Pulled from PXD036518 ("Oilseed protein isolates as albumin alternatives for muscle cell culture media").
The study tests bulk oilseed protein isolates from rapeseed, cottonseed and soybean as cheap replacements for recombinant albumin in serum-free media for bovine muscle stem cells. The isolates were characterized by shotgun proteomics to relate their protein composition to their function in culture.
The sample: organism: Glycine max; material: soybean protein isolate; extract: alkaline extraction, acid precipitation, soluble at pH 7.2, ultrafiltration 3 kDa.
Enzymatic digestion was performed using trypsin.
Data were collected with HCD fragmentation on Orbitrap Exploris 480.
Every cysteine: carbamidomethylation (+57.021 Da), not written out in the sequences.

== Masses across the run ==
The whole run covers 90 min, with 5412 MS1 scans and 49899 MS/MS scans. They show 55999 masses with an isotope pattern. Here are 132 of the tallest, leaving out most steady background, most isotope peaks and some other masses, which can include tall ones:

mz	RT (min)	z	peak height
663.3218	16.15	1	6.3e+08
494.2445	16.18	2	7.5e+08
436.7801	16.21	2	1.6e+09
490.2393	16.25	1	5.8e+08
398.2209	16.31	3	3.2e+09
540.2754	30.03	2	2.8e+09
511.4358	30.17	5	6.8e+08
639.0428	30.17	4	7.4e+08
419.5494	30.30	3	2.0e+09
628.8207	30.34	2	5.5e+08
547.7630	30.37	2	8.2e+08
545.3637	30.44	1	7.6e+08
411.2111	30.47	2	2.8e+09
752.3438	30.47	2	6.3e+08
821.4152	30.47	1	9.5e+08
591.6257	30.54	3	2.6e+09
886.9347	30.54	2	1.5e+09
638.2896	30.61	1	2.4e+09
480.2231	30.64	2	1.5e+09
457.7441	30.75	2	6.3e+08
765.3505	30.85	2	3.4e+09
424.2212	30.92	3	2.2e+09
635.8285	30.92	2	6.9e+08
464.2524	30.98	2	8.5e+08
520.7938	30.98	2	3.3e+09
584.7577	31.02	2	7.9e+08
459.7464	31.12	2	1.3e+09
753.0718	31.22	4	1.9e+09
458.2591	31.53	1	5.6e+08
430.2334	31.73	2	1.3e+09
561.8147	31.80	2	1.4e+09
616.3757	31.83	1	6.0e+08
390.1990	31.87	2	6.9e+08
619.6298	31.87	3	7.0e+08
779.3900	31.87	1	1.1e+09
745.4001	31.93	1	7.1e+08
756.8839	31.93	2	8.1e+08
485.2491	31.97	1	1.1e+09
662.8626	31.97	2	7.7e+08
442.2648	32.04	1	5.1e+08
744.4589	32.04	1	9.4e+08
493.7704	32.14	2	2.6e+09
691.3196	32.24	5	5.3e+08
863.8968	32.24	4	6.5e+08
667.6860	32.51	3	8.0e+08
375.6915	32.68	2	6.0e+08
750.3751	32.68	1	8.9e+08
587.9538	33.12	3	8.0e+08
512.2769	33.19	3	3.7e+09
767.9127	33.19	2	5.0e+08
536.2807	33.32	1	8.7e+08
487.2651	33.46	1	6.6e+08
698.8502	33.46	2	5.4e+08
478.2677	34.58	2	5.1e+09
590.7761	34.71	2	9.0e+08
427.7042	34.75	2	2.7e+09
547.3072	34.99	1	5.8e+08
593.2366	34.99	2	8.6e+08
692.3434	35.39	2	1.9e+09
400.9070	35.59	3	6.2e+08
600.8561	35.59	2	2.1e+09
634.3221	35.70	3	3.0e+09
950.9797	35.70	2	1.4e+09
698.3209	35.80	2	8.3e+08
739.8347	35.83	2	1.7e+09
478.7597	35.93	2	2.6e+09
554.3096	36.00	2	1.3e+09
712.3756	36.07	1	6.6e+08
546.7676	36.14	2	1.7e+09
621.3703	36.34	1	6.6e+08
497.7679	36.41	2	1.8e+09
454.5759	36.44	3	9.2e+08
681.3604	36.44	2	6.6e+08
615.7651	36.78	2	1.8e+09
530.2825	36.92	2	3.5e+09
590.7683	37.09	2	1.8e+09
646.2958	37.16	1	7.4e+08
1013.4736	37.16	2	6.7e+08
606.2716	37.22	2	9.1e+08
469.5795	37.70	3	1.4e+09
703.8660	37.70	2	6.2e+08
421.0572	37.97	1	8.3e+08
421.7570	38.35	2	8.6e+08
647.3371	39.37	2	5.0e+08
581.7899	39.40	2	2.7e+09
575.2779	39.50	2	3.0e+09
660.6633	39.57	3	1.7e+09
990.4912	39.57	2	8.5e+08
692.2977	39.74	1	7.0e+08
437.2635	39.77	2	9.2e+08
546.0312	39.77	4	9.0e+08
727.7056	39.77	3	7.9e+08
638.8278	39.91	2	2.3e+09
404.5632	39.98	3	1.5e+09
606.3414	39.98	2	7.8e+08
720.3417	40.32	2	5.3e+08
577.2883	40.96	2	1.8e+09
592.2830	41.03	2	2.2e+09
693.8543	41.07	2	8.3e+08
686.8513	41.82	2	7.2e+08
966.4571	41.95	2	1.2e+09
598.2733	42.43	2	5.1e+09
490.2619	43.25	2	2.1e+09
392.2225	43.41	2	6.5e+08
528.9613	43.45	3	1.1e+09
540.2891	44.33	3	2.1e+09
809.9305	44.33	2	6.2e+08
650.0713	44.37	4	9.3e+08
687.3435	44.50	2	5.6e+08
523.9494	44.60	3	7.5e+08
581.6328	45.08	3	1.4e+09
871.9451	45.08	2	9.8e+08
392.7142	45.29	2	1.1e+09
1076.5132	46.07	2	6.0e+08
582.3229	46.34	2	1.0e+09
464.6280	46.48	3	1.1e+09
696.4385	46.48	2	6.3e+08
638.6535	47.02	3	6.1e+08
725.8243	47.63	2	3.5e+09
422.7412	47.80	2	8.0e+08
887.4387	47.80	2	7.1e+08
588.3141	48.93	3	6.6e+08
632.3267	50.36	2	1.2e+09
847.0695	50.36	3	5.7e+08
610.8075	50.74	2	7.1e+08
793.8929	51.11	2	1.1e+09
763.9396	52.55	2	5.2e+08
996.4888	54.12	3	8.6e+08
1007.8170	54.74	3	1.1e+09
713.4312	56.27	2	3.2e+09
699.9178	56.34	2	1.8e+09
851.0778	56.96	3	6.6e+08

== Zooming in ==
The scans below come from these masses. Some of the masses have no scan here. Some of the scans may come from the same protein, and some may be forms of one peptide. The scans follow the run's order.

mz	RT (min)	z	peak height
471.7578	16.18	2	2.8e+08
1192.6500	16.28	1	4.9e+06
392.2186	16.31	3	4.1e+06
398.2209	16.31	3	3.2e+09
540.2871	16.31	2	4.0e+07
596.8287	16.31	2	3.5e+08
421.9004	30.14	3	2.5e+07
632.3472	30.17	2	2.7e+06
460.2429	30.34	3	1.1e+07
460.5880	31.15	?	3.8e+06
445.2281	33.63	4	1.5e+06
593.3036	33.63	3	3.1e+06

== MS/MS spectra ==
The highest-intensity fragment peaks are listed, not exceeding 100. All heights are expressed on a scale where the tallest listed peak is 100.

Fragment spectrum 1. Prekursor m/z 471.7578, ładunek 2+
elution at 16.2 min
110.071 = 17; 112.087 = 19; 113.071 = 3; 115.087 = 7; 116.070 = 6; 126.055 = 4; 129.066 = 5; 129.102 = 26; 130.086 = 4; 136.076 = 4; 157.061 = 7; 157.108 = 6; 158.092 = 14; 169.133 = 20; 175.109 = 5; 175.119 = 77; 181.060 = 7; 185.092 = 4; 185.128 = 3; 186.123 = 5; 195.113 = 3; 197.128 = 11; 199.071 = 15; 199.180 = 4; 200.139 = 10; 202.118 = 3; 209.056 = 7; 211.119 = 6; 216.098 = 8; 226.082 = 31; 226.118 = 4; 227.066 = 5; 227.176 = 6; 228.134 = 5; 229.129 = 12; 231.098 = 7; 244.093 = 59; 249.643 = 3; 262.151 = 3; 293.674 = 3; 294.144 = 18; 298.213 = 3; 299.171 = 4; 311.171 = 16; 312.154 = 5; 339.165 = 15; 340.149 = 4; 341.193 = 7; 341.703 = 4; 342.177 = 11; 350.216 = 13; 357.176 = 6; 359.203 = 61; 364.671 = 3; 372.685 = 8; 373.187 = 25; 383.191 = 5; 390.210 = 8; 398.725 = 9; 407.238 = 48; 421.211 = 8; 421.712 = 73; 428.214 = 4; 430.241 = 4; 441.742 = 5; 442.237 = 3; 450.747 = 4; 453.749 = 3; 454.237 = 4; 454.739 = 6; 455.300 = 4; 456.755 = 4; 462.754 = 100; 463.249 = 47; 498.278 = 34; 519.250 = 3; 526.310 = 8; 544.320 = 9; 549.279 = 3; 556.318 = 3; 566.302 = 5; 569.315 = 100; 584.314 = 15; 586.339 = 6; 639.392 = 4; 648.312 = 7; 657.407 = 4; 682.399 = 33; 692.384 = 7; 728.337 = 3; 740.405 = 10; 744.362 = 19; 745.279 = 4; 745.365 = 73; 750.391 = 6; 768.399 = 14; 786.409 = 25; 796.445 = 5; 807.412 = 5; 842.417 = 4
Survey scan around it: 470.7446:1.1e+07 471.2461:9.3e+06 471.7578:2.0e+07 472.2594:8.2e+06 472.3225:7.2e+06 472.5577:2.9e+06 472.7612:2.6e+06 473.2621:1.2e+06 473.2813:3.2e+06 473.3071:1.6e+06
Peak annotations:
y(1) +R 175.119
y(2) +S 262.151
y(3) +P 359.203
y(5) +AR 586.339
y(5)(2+) 293.674
y(6)(2+) +I 350.216
y(7)(2+) +N 407.238
b(2) +EN 244.093
b(3) +I 357.176
b(4) +A 428.214
b(5) +R 584.314
b(7) +PS 768.399
y(1)-18 157.108
y(1)-17 158.092
y(3)-18 341.193
y(3)-17 342.177
y(4)-17 498.278
y(4)-17(2+) 249.643
y(5)-17 569.315
y(6)-17 682.399
y(6)-17(2+) 341.703
y(7)-17 796.445
y(7)-17(2+) 398.725
b(2)-18 226.082
b(2)-17 227.066
b(3)-18 339.165
b(3)-17 340.149
b(5)-18 566.302
b(7)-18 750.391
a(2) 216.098
a(5) 556.318
a(7) 740.405
prec-18(2+) 462.754
prec-17(2+) 463.249
int PS 185.092
int IA 185.128
int NI-28 200.139
int NI 228.134
int NIA 299.171
imm. R-17 112.087
Possible identities: {"ENIARPSR": 0.99}
Source protein: Glycinin G4 (GY4, P02858) (or a close relative)

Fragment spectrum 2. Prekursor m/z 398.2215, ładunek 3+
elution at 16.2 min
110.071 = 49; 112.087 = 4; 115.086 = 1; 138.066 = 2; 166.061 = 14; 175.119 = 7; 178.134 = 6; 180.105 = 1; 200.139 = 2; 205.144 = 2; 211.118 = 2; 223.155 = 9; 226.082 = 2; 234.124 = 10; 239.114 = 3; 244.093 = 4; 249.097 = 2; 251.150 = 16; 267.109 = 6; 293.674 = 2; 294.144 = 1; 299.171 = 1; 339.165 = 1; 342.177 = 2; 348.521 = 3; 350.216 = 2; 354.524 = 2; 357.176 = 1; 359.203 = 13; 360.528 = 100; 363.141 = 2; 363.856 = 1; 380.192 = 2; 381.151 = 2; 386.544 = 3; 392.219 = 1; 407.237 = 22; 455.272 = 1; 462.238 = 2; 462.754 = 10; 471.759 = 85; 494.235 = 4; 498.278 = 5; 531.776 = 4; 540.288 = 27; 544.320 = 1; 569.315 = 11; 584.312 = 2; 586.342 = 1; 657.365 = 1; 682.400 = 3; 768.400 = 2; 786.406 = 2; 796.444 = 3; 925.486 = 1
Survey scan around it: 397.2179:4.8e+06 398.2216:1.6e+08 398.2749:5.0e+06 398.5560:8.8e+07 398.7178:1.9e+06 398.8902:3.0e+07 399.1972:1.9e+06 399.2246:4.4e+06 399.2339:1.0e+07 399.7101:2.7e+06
Compared with scan 1, the neutral mass is about 250.14 Da heavier. Recurring here: that scan's y(1), y(3), y(5), y(5)(2+), y(6)(2+) and y(7)(2+). Moved by the same mass: scan 1's b(2) to 494.235 (b(4) here).
Peak annotations:
y(1) +R 175.119
y(3) +PS 359.203
y(3)(2+) 180.105
y(5) +AR 586.342
y(5)(2+) 293.674
y(6)(2+) +I 350.216
y(7)(2+) +N 407.237
y(8)(2+) +E 471.759
y(9)(2+) +H 540.288
y(9)(3+) 360.528
b(2) +LH 251.150
b(3) +E 380.192
b(4) +N 494.235
y(3)-17 342.177
y(4)-17 498.278
y(5)-17 569.315
y(6)-17 682.400
y(7)-17 796.444
y(8)-17 925.486
y(8)-18(2+) 462.754
y(9)-17(2+) 531.776
a(2) 223.155
prec-18(3+) 392.219
int EN-18 226.082
int HE-28 239.114
int EN 244.093
int HE-18 249.097
int HE 267.109
int NIA 299.171
int ENI-18 339.165
int ENI 357.176
int HEN-18 363.141
int HEN 381.151
int NIAR 455.272
imm. H 110.071
imm. R-17 112.087
Possible identities: {"LHENIARPSR": 0.99}
Source protein: Glycinin G4 (GY4, P02858) (or a close relative)

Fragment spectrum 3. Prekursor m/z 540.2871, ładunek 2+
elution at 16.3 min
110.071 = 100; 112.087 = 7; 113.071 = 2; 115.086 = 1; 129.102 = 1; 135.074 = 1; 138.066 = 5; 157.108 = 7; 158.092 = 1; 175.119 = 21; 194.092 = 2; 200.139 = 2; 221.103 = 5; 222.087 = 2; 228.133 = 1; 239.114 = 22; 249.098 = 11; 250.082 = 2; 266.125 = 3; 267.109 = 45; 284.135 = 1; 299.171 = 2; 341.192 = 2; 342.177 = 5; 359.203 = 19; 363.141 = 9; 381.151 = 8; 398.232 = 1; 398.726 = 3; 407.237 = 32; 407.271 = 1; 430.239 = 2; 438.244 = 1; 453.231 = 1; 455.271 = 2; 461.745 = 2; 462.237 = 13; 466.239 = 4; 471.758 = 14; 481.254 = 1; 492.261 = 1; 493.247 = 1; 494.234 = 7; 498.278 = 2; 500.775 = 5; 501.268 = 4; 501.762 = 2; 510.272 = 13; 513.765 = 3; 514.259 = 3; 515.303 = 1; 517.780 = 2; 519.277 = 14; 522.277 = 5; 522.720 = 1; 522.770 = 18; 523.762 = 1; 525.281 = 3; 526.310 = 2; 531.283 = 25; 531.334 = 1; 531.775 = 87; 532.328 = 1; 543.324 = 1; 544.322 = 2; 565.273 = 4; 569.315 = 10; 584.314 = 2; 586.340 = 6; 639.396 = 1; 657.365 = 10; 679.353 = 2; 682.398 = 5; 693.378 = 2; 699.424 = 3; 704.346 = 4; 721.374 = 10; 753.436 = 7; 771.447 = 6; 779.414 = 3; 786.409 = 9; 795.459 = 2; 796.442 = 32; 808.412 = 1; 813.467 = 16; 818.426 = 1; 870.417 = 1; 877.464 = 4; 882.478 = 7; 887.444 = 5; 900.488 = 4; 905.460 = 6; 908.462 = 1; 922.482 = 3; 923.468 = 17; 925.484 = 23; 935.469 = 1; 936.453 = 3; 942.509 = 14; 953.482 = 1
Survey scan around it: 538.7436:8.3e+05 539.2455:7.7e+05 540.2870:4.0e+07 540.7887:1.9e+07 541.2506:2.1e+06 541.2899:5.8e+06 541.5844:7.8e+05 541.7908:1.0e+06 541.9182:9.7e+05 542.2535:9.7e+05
Against scan 2, this peptide measures about 113.08 Da lighter. The two peak together, so the shorter may have broken off the longer in the ion source. The peaks in common include scan 2's y(1), y(3), y(5), y(7)(2+) and y(8)(2+). Shifted by that mass: that scan's b(3) to 267.109 (b(2) here), b(4) to 381.151 (b(3) here).
Peak annotations:
y(1) +R 175.119
y(3) +PS 359.203
y(4) +R 515.303
y(5) +A 586.340
y(6) +I 699.424
y(7) +N 813.467
y(7)(2+) 407.237
y(8) +E 942.509
y(8)(2+) 471.758
b(2) +HE 267.109
b(3) +N 381.151
b(4) +I 494.234
b(5) +A 565.273
b(6) +R 721.374
b(7) +P 818.426
b(8) +S 905.460
b(8)(2+) 453.231
y(1)-18 157.108
y(1)-17 158.092
y(3)-18 341.192
y(3)-17 342.177
y(4)-17 498.278
y(5)-17 569.315
y(6)-17 682.398
y(7)-18 795.459
y(7)-17 796.442
y(7)-18(2+) 398.232
y(7)-17(2+) 398.726
y(8)-17 925.484
b(2)-18 249.098
b(3)-18 363.141
b(6)-17 704.346
b(8)-18 887.444
a(2) 239.114
a(4) 466.239
a(6) 693.378
a(8) 877.464
prec-18(2+) 531.283
prec-17(2+) 531.775
int NI-28 200.139
int NI 228.133
int NIA 299.171
int NIAR 455.271
imm. H 110.071
imm. R-17 112.087
Possible identities: {"HENIARPSR": 0.99}
Source protein: Glycinin G4 (GY4, P02858) (or a close relative)

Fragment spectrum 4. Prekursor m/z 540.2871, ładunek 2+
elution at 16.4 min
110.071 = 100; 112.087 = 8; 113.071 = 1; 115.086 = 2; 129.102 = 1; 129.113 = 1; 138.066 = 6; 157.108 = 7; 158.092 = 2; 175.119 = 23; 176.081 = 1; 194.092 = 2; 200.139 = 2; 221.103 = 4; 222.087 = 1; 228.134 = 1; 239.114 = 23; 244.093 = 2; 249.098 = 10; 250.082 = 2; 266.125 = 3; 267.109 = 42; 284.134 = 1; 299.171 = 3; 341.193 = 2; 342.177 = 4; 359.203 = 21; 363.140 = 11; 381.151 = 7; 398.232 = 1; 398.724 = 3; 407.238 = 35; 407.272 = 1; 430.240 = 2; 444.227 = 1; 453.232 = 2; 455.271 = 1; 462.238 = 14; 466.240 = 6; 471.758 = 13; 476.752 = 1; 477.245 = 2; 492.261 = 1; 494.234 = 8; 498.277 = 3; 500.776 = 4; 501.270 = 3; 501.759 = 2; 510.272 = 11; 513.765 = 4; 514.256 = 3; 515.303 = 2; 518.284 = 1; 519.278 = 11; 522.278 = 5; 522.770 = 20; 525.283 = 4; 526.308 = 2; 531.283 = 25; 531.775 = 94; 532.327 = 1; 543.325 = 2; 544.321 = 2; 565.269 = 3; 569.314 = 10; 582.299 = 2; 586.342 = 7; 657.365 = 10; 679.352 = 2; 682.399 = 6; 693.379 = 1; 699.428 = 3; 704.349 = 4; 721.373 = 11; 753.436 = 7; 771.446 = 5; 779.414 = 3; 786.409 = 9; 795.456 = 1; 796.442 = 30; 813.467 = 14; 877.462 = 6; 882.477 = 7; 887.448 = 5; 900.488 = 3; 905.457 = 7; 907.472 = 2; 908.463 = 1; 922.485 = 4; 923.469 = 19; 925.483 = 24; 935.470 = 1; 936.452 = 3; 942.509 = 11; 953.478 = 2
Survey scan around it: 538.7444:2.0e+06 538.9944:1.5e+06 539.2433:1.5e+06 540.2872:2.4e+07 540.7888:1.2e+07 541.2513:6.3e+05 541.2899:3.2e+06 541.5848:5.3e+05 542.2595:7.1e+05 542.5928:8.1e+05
Same precursor as scan 3 and at about the same time. The peaks in common include scan 3's y(3), y(4), y(5), y(6), y(7), y(7)(2+), y(8) and y(8)(2+).
Peak annotations:
y(1) +R 175.119
y(3) +PS 359.203
y(4) +R 515.303
y(5) +A 586.342
y(6) +I 699.428
y(7) +N 813.467
y(7)(2+) 407.238
y(8) +E 942.509
y(8)(2+) 471.758
b(2) +HE 267.109
b(3) +N 381.151
b(4) +I 494.234
b(5) +A 565.269
b(6) +R 721.373
b(8) +PS 905.457
b(8)(2+) 453.232
y(1)-18 157.108
y(1)-17 158.092
y(3)-18 341.193
y(3)-17 342.177
y(4)-17 498.277
y(5)-17 569.314
y(6)-17 682.399
y(7)-18 795.456
y(7)-17 796.442
y(7)-18(2+) 398.232
y(7)-17(2+) 398.724
y(8)-17 925.483
b(2)-18 249.098
b(3)-18 363.140
b(6)-17 704.349
b(8)-18 887.448
b(8)-18(2+) 444.227
a(2) 239.114
a(4) 466.240
a(6) 693.379
a(8) 877.462
prec-18(2+) 531.283
prec-17(2+) 531.775
int NI-28 200.139
int NI 228.134
int EN 244.093
int NIA 299.171
int NIAR 455.271
imm. H 110.071
imm. R-17 112.087
imm. R 129.113
Possible identities: {"HENIARPSR": 0.99}
Source protein: Glycinin G4 (GY4, P02858) (or a close relative)

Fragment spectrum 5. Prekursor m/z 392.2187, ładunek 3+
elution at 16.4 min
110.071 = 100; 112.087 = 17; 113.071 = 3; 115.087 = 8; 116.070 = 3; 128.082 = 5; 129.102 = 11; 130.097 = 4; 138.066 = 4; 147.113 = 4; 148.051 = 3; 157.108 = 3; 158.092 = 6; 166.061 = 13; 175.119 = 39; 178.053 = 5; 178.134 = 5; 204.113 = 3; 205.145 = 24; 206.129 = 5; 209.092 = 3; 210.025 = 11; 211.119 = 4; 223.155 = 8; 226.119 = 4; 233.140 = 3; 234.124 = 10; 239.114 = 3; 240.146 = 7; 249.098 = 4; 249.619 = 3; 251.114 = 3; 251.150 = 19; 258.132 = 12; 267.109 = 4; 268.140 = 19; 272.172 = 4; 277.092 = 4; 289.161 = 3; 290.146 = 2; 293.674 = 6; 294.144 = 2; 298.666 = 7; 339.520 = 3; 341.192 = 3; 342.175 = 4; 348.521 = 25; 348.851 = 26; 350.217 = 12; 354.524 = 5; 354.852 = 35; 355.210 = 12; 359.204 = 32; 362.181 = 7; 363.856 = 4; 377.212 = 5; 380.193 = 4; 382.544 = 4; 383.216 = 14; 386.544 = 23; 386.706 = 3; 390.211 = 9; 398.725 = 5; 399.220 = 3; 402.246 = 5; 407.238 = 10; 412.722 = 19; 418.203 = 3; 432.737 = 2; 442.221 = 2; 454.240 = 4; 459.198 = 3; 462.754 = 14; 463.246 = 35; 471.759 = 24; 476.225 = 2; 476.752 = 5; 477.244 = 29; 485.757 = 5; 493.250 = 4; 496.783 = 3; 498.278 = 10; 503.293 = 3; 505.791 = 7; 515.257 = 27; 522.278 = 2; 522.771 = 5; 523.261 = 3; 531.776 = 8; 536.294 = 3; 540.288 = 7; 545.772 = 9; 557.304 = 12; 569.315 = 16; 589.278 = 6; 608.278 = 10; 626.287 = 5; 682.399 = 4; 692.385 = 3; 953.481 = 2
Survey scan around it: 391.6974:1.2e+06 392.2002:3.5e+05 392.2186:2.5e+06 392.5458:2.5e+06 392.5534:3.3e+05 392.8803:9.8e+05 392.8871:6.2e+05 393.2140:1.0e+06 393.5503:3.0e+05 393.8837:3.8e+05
Relative to scan 2, the neutral mass is about 18.01 Da lighter. Shared peaks include that scan's b(2), y(1), y(3), y(5)(2+), y(6)(2+) and y(7)(2+). Shifted by that mass, divided by the ion's charge: scan 2's b(3) to 362.181, b(4) to 476.225, y(8)(2+) to 462.754, y(9)(3+) to 354.524.
Peak annotations:
y(1) +R 175.119
y(3) +PS 359.204
y(5)(2+) +AR 293.674
y(6)(2+) +I 350.217
y(7)(2+) +N 407.238
y(8)(2+) +E[Dehydrated] 462.754
y(9)(3+) +H 354.524
b(2) +LH 251.150
b(3) +E[Dehydrated] 362.181
b(4) +N 476.225
y(1)-18 157.108
y(1)-17 158.092
y(3)-18 341.192
y(3)-17 342.175
y(4)-17 498.278
y(5)-17 569.315
y(6)-17 682.399
y(7)-17(2+) 398.725
y(8)-17(2+) 454.240
y(9)-18(2+) 522.278
y(9)-17(2+) 522.771
b(2)-18 233.140
b(4)-17 459.198
a(2) 223.155
prec-17(3+) 386.544
imm. H 110.071
imm. R-17 112.087
Possible identities: {"LHE[Dehydrated]NIARPSR": 0.90}
Source protein: Glycinin G4 (GY4, P02858) (or a close relative)

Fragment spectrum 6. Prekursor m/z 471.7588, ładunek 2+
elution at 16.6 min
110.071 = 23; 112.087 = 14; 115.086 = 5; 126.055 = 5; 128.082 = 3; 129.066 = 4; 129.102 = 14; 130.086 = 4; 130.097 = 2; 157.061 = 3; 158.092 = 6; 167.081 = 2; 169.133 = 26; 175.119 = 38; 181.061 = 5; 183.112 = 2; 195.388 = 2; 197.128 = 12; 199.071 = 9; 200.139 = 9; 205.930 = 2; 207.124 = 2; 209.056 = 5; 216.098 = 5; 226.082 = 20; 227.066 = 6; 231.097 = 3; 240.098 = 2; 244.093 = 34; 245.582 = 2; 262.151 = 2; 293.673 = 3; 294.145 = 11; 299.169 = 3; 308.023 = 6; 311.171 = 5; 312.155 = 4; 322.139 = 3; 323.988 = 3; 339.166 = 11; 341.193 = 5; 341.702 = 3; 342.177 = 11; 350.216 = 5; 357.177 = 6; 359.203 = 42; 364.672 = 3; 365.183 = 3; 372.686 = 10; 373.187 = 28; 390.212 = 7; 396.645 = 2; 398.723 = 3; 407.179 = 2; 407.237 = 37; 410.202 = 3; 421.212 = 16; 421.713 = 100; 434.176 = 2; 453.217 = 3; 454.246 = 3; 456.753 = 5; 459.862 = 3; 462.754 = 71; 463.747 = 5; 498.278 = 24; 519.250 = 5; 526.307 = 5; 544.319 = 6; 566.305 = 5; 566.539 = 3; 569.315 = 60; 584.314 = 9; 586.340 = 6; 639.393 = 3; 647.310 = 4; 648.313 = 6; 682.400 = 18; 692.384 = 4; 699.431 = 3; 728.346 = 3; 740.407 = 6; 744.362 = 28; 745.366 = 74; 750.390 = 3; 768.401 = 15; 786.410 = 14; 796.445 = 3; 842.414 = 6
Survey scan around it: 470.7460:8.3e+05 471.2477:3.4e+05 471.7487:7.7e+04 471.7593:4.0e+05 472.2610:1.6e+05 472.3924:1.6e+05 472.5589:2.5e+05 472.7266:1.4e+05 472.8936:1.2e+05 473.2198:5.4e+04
The same precursor as scan 1 and at about the same time. The peaks in common include scan 1's b(7), y(1), y(2), y(3), y(5), y(5)(2+), y(6)(2+) and y(7)(2+).
Peak annotations:
y(1) +R 175.119
y(2) +S 262.151
y(3) +P 359.203
y(5) +AR 586.340
y(5)(2+) 293.673
y(6) +I 699.431
y(6)(2+) 350.216
y(7)(2+) +N 407.237
b(2) +EN 244.093
b(3) +I 357.177
b(5) +AR 584.314
b(7) +PS 768.401
y(1)-17 158.092
y(3)-18 341.193
y(3)-17 342.177
y(4)-17 498.278
y(5)-17 569.315
y(6)-17 682.400
y(6)-17(2+) 341.702
y(7)-17 796.445
y(7)-17(2+) 398.723
b(2)-18 226.082
b(2)-17 227.066
b(3)-18 339.166
b(4)-18 410.202
b(5)-18 566.305
b(7)-18 750.390
a(2) 216.098
a(7) 740.407
prec-18(2+) 462.754
int NIA 299.169
imm. R-17 112.087
Possible identities: {"ENIARPSR": 0.99}
Source protein: Glycinin G4 (GY4, P02858) (or a close relative)

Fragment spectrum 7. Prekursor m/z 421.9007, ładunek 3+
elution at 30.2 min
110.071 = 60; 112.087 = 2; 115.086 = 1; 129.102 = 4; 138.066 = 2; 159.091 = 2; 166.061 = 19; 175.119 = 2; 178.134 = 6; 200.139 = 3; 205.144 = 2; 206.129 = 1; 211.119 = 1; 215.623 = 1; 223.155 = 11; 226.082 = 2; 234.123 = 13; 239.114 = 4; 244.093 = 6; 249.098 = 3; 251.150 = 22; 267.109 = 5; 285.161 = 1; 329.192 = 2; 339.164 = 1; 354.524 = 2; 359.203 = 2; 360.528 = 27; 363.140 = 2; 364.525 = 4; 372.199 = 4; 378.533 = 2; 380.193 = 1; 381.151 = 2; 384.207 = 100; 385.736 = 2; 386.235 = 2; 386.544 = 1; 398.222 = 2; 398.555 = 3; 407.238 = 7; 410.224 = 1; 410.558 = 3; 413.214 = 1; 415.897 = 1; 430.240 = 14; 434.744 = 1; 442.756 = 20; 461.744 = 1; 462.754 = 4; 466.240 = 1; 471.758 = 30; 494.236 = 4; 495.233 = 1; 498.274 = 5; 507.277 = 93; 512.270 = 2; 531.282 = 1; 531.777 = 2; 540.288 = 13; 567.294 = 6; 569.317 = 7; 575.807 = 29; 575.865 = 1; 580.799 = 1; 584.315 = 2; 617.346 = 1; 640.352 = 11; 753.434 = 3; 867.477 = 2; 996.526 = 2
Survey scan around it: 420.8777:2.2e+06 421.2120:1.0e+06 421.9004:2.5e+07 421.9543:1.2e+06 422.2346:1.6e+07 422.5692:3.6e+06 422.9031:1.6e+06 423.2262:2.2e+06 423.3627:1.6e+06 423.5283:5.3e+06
Compared with scan 2, the neutral mass is about 71.04 Da heavier. Shared peaks include scan 2's b(2), b(3) and b(4). Shifted by that mass, divided by the ion's charge: that scan's y(3) to 430.240 (y(4) here), y(3)(2+) to 215.623 (y(4)(2+) here), y(5)(2+) to 329.192 (y(6)(2+) here), y(6)(2+) to 385.736 (y(7)(2+) here), y(7)(2+) to 442.756 (y(8)(2+) here).
Peak annotations:
y(4) 430.240
y(4)(2+) 215.623
y(6)(2+) +AR 329.192
y(7)(2+) +I 385.736
y(8)(2+) +N 442.756
y(9)(2+) +E 507.277
y(10)(2+) +H 575.807
y(10)(3+) 384.207
b(2) +LH 251.150
b(3) +E 380.193
b(4) +N 494.236
y(4)-17 413.214
y(5)-17 569.317
y(5)-17(2+) 285.161
y(6)-17 640.352
y(7)-17 753.434
y(8)-17 867.477
y(9)-17 996.526
y(9)-18(2+) 498.274
y(10)-17(2+) 567.294
a(2) 223.155
a(4) 466.240
prec-18(3+) 415.897
int EN-18 226.082
int HE-28 239.114
int EN 244.093
int HE-18 249.098
int HE 267.109
int HEN-18 363.140
int HEN 381.151
imm. H 110.071
imm. R-17 112.087
Possible identities: {"LHENIARPSRA": 0.99}
Source protein: Glycinin G4 (GY4, P02858) (or a close relative)

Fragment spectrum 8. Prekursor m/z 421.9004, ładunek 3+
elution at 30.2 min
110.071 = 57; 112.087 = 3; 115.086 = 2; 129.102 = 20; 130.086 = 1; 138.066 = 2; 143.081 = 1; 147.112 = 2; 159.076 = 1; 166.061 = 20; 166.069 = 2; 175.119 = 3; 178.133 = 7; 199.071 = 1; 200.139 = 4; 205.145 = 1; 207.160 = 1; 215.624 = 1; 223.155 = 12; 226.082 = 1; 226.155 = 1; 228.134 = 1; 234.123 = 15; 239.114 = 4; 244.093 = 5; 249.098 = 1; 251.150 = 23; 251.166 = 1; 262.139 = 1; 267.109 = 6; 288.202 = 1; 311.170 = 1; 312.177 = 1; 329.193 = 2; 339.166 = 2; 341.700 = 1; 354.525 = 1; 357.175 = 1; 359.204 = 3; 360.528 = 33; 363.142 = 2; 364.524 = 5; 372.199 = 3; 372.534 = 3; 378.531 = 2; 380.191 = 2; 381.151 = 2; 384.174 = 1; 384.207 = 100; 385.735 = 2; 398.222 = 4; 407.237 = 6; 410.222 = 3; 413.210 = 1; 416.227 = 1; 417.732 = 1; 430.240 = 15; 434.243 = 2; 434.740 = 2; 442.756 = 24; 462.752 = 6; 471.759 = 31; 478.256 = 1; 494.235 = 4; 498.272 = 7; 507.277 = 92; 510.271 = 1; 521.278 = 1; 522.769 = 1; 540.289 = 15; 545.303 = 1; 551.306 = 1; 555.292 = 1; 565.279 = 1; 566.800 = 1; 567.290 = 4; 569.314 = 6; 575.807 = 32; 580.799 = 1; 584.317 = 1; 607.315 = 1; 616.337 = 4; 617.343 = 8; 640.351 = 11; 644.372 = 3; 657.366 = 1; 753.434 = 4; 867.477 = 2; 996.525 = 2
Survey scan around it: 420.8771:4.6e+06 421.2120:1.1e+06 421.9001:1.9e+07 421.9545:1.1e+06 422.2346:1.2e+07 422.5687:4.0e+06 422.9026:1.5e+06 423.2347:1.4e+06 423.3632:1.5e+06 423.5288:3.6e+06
The same precursor as scan 7 and at about the same time. Shared peaks include scan 7's y(4), y(4)(2+), y(6)(2+), y(7)(2+), y(8)(2+), y(9)(2+), y(10)(2+) and y(10)(3+).
Peak annotations:
y(4) 430.240
y(4)(2+) 215.624
y(6)(2+) +AR 329.193
y(7)(2+) +I 385.735
y(8)(2+) +N 442.756
y(9)(2+) +E 507.277
y(10)(2+) +H 575.807
y(10)(3+) 384.207
b(2) +LH 251.150
b(3) +E 380.191
b(4) +N 494.235
b(5) +I 607.315
b(7)(2+) +AR 417.732
y(4)-17 413.210
y(5)-17 569.314
y(6)-17 640.351
y(7)-17 753.434
y(8)-17 867.477
y(8)-17(2+) 434.243
y(9)-17 996.525
y(9)-18(2+) 498.272
y(10)-18(2+) 566.800
y(10)-17(2+) 567.290
a(2) 223.155
prec-17(3+) 416.227
int NI-28 200.139
int EN-18 226.082
int NI 228.134
int HE-28 239.114
int EN 244.093
int HE-18 249.098
int HE 267.109
int ENI-18 339.166
int ENI 357.175
int HEN-18 363.142
int HEN 381.151
imm. H 110.071
imm. R-17 112.087
Possible identities: {"LHENIARPSRA": 0.99}
Source protein: Glycinin G4 (GY4, P02858) (or a close relative)

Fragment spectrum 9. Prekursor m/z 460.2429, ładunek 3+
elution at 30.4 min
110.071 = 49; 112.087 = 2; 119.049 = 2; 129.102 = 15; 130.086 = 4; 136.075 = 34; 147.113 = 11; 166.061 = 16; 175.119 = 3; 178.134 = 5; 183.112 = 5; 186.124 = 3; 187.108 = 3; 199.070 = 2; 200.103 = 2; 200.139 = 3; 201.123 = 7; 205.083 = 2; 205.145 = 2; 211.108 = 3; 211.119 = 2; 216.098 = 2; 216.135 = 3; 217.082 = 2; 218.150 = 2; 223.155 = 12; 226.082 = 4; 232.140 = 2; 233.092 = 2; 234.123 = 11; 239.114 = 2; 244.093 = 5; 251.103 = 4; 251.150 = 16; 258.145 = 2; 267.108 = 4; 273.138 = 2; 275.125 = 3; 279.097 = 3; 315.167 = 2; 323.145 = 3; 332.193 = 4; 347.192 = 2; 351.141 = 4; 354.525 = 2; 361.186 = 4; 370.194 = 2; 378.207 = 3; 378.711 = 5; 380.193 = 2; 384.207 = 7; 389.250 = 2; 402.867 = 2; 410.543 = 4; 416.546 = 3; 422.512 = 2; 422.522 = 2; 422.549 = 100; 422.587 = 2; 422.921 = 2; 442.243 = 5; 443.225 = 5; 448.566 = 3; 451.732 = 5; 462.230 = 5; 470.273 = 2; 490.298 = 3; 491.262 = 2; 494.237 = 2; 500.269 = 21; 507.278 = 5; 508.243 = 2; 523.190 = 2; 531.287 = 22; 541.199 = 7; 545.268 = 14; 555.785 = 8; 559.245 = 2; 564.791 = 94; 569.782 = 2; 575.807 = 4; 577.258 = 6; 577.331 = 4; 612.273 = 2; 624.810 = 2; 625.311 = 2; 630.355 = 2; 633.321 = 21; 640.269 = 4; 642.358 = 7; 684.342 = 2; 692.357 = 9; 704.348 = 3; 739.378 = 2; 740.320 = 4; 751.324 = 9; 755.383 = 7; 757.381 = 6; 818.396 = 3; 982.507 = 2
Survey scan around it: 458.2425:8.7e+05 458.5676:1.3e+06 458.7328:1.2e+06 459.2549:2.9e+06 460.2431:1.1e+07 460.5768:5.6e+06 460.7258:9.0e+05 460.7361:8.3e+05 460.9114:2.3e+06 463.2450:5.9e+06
Relative to scan 7, this peptide measures about 115.03 Da heavier. Shared peaks include scan 7's b(2), b(3) and b(4). Moved by the same mass, divided by the ion's charge: that scan's y(4) to 545.268 (y(5) here), y(4)(2+) to 273.138 (y(5)(2+) here), y(8)(2+) to 500.269 (y(9)(2+) here), y(9)(2+) to 564.791 (y(10)(2+) here), y(10)(2+) to 633.321 (y(11)(2+) here).
Peak annotations:
y(2) +AD 205.083
y(3) +R 361.186
y(5) +PS 545.268
y(5)(2+) 273.138
y(9)(2+) 500.269
y(10)(2+) +E 564.791
y(11)(2+) +H 633.321
y(11)(3+) 422.549
b(2) +LH 251.150
b(3) +E 380.193
b(4) +N 494.237
y(4)-17(2+) 216.098
y(6)-17 684.342
y(7)-17 755.383
y(9)-17 982.507
y(9)-18(2+) 491.262
y(10)-18(2+) 555.785
y(11)-17(2+) 624.810
a(2) 223.155
imm. H 110.071
imm. R-17 112.087
y(11)-17(2+) 13C 625.311
Possible identities: {"LHENIARPSRAD": 0.99}
Source protein: Glycinin G4 (GY4, P02858) (or a close relative)

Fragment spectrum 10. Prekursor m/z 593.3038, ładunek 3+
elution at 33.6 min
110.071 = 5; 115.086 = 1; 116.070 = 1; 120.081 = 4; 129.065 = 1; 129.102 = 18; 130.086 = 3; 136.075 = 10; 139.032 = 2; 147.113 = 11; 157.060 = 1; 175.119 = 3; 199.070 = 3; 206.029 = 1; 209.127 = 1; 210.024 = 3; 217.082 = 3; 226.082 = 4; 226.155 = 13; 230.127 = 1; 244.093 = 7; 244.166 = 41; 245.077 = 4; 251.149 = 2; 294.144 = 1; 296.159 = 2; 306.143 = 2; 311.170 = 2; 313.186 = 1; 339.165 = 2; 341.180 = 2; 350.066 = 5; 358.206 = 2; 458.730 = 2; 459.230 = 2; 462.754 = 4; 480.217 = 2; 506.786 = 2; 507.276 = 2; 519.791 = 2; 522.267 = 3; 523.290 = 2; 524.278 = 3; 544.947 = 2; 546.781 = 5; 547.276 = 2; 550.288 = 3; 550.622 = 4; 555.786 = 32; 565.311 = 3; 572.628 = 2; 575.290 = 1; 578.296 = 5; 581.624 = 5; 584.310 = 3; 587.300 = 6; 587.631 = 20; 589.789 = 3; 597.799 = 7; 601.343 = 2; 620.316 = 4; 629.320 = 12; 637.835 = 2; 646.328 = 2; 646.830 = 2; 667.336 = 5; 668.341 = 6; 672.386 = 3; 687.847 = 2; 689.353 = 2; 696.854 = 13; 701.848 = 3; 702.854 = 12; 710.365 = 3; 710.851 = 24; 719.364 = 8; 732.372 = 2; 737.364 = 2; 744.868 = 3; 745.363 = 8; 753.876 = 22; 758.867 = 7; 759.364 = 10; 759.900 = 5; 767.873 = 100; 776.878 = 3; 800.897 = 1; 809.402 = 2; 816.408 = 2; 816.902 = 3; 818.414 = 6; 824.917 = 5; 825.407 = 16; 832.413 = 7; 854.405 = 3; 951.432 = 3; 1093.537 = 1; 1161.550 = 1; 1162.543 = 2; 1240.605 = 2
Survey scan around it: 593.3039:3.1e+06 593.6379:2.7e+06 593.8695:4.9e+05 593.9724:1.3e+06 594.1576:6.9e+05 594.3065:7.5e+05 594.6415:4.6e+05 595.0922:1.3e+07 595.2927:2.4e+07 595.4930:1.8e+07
Peak annotations:
y(1) +K 147.113
y(2) +P 244.166
y(3) +N 358.206
y(5) +FY 668.341
y(7) +AD 854.405
y(10)(2+) +PSR 597.799
y(14)(3+) 550.288
b(2) +EN 244.093
b(5) +IAR 584.310
b(8)(2+) +PSR 462.754
b(10)(2+) +AD 555.786
b(11)(2+) +F 629.320
b(12)(2+) +Y 710.851
b(13)(2+) +N 767.873
y(1)-18 129.102
y(1)-17 130.086
y(2)-18 226.155
y(3)-17 341.180
y(11)-17(2+) 667.336
y(12)-17(2+) 702.854
b(2)-18 226.082
b(3)-18 339.165
b(10)-17 1093.537
b(10)-18(2+) 546.781
b(10)-17(2+) 547.276
b(11)-17 1240.605
b(11)-18(2+) 620.316
b(12)-18(2+) 701.848
b(13)-18(2+) 758.867
b(13)-17(2+) 759.364
prec-18(3+) 587.300
prec-17(3+) 587.631
imm. F 120.081
imm. Y 136.075
y(14)(3+) 13C 550.622
Possible identities: {"ENIARPSRADFYNPK": 0.99}
Source protein: Glycinin G4 (GY4, P02858) (or a close relative)

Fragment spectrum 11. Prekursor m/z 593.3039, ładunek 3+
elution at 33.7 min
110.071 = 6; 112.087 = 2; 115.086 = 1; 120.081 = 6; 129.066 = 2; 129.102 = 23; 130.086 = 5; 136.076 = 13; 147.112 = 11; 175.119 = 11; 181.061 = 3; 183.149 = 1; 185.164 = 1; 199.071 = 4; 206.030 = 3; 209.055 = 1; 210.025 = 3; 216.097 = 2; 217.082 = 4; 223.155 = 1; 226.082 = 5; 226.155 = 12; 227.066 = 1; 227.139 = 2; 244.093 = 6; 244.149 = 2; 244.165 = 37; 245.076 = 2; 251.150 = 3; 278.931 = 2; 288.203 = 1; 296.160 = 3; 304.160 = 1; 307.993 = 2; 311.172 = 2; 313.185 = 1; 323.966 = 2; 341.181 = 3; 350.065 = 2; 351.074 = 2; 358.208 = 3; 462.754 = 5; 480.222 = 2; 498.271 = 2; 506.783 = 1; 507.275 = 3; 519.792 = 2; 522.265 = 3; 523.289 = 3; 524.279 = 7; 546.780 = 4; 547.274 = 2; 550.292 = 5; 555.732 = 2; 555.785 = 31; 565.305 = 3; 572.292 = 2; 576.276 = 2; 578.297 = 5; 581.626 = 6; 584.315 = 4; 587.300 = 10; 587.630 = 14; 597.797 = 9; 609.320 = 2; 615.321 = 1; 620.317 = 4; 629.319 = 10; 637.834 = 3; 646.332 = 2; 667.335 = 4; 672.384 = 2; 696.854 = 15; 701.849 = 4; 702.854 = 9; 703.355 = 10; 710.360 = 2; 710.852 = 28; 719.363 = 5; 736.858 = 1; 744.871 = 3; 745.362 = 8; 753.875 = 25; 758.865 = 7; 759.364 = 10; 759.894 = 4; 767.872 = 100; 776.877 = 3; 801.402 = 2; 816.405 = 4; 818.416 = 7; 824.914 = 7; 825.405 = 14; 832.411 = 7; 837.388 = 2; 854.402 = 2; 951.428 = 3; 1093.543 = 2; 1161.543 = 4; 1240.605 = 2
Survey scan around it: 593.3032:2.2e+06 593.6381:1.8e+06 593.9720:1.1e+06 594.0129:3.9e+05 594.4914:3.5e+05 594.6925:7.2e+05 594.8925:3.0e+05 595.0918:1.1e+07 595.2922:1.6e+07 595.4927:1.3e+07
The same precursor as scan 10 and at about the same time. Shared peaks include that scan's b(12)(2+), b(13)(2+), y(1), y(2), y(3), y(7), y(10)(2+) and y(14)(3+).
Peak annotations:
y(1) +K 147.112
y(2) +P 244.165
y(3) +N 358.208
y(7) 854.402
y(10)(2+) +PSR 597.797
y(14)(3+) 550.292
b(2) +EN 244.093
b(5) +IAR 584.315
b(8)(2+) +PSR 462.754
b(9)(2+) +A 498.271
b(10)(2+) +D 555.785
b(11)(2+) +F 629.319
b(12)(2+) +Y 710.852
b(13)(2+) +N 767.872
b(14)(2+) +P 816.405
y(1)-18 129.102
y(1)-17 130.086
y(2)-18 226.155
y(2)-17 227.139
y(11)-17(2+) 667.335
y(12)-17(2+) 702.854
b(2)-18 226.082
b(2)-17 227.066
b(10)-17 1093.543
b(10)-18(2+) 546.780
b(10)-17(2+) 547.274
b(11)-17 1240.605
b(11)-18(2+) 620.317
b(12)-18(2+) 701.849
b(13)-18(2+) 758.865
b(13)-17(2+) 759.364
a(2) 216.097
prec-18(3+) 587.300
prec-17(3+) 587.630
imm. R-17 112.087
imm. F 120.081
imm. Y 136.076
y(12)-17(2+) 13C 703.355
Possible identities: {"ENIARPSRADFYNPK": 0.99}
Source protein: Glycinin G4 (GY4, P02858) (or a close relative)

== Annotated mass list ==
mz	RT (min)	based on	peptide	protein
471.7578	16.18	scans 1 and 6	ENIARPSR	GY4 (or a close relative)
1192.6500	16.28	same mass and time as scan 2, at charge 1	LHENIARPSR	GY4 (or a close relative)
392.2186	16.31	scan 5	LHE[Dehydrated]NIARPSR	GY4 (or a close relative)
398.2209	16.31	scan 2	LHENIARPSR	GY4 (or a close relative)
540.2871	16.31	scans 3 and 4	HENIARPSR	GY4 (or a close relative)
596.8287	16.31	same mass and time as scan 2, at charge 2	LHENIARPSR	GY4 (or a close relative)
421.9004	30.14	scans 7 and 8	LHENIARPSRA	GY4 (or a close relative)
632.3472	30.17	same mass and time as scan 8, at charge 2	LHENIARPSRA	GY4 (or a close relative)
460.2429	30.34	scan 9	LHENIARPSRAD	GY4 (or a close relative)
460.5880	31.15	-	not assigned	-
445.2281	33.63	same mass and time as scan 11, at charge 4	ENIARPSRADFYNPK	GY4 (or a close relative)
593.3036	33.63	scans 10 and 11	ENIARPSRADFYNPK	GY4 (or a close relative)

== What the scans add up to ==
- Scans 1, 2, 3, 4, 5, 6, 7, 8, 9, 10 and 11: 6 peptides of Glycinin G4 (GY4, P02858). These scans cover residues 389-405 of its 563 residues. Each could also come from a close relative.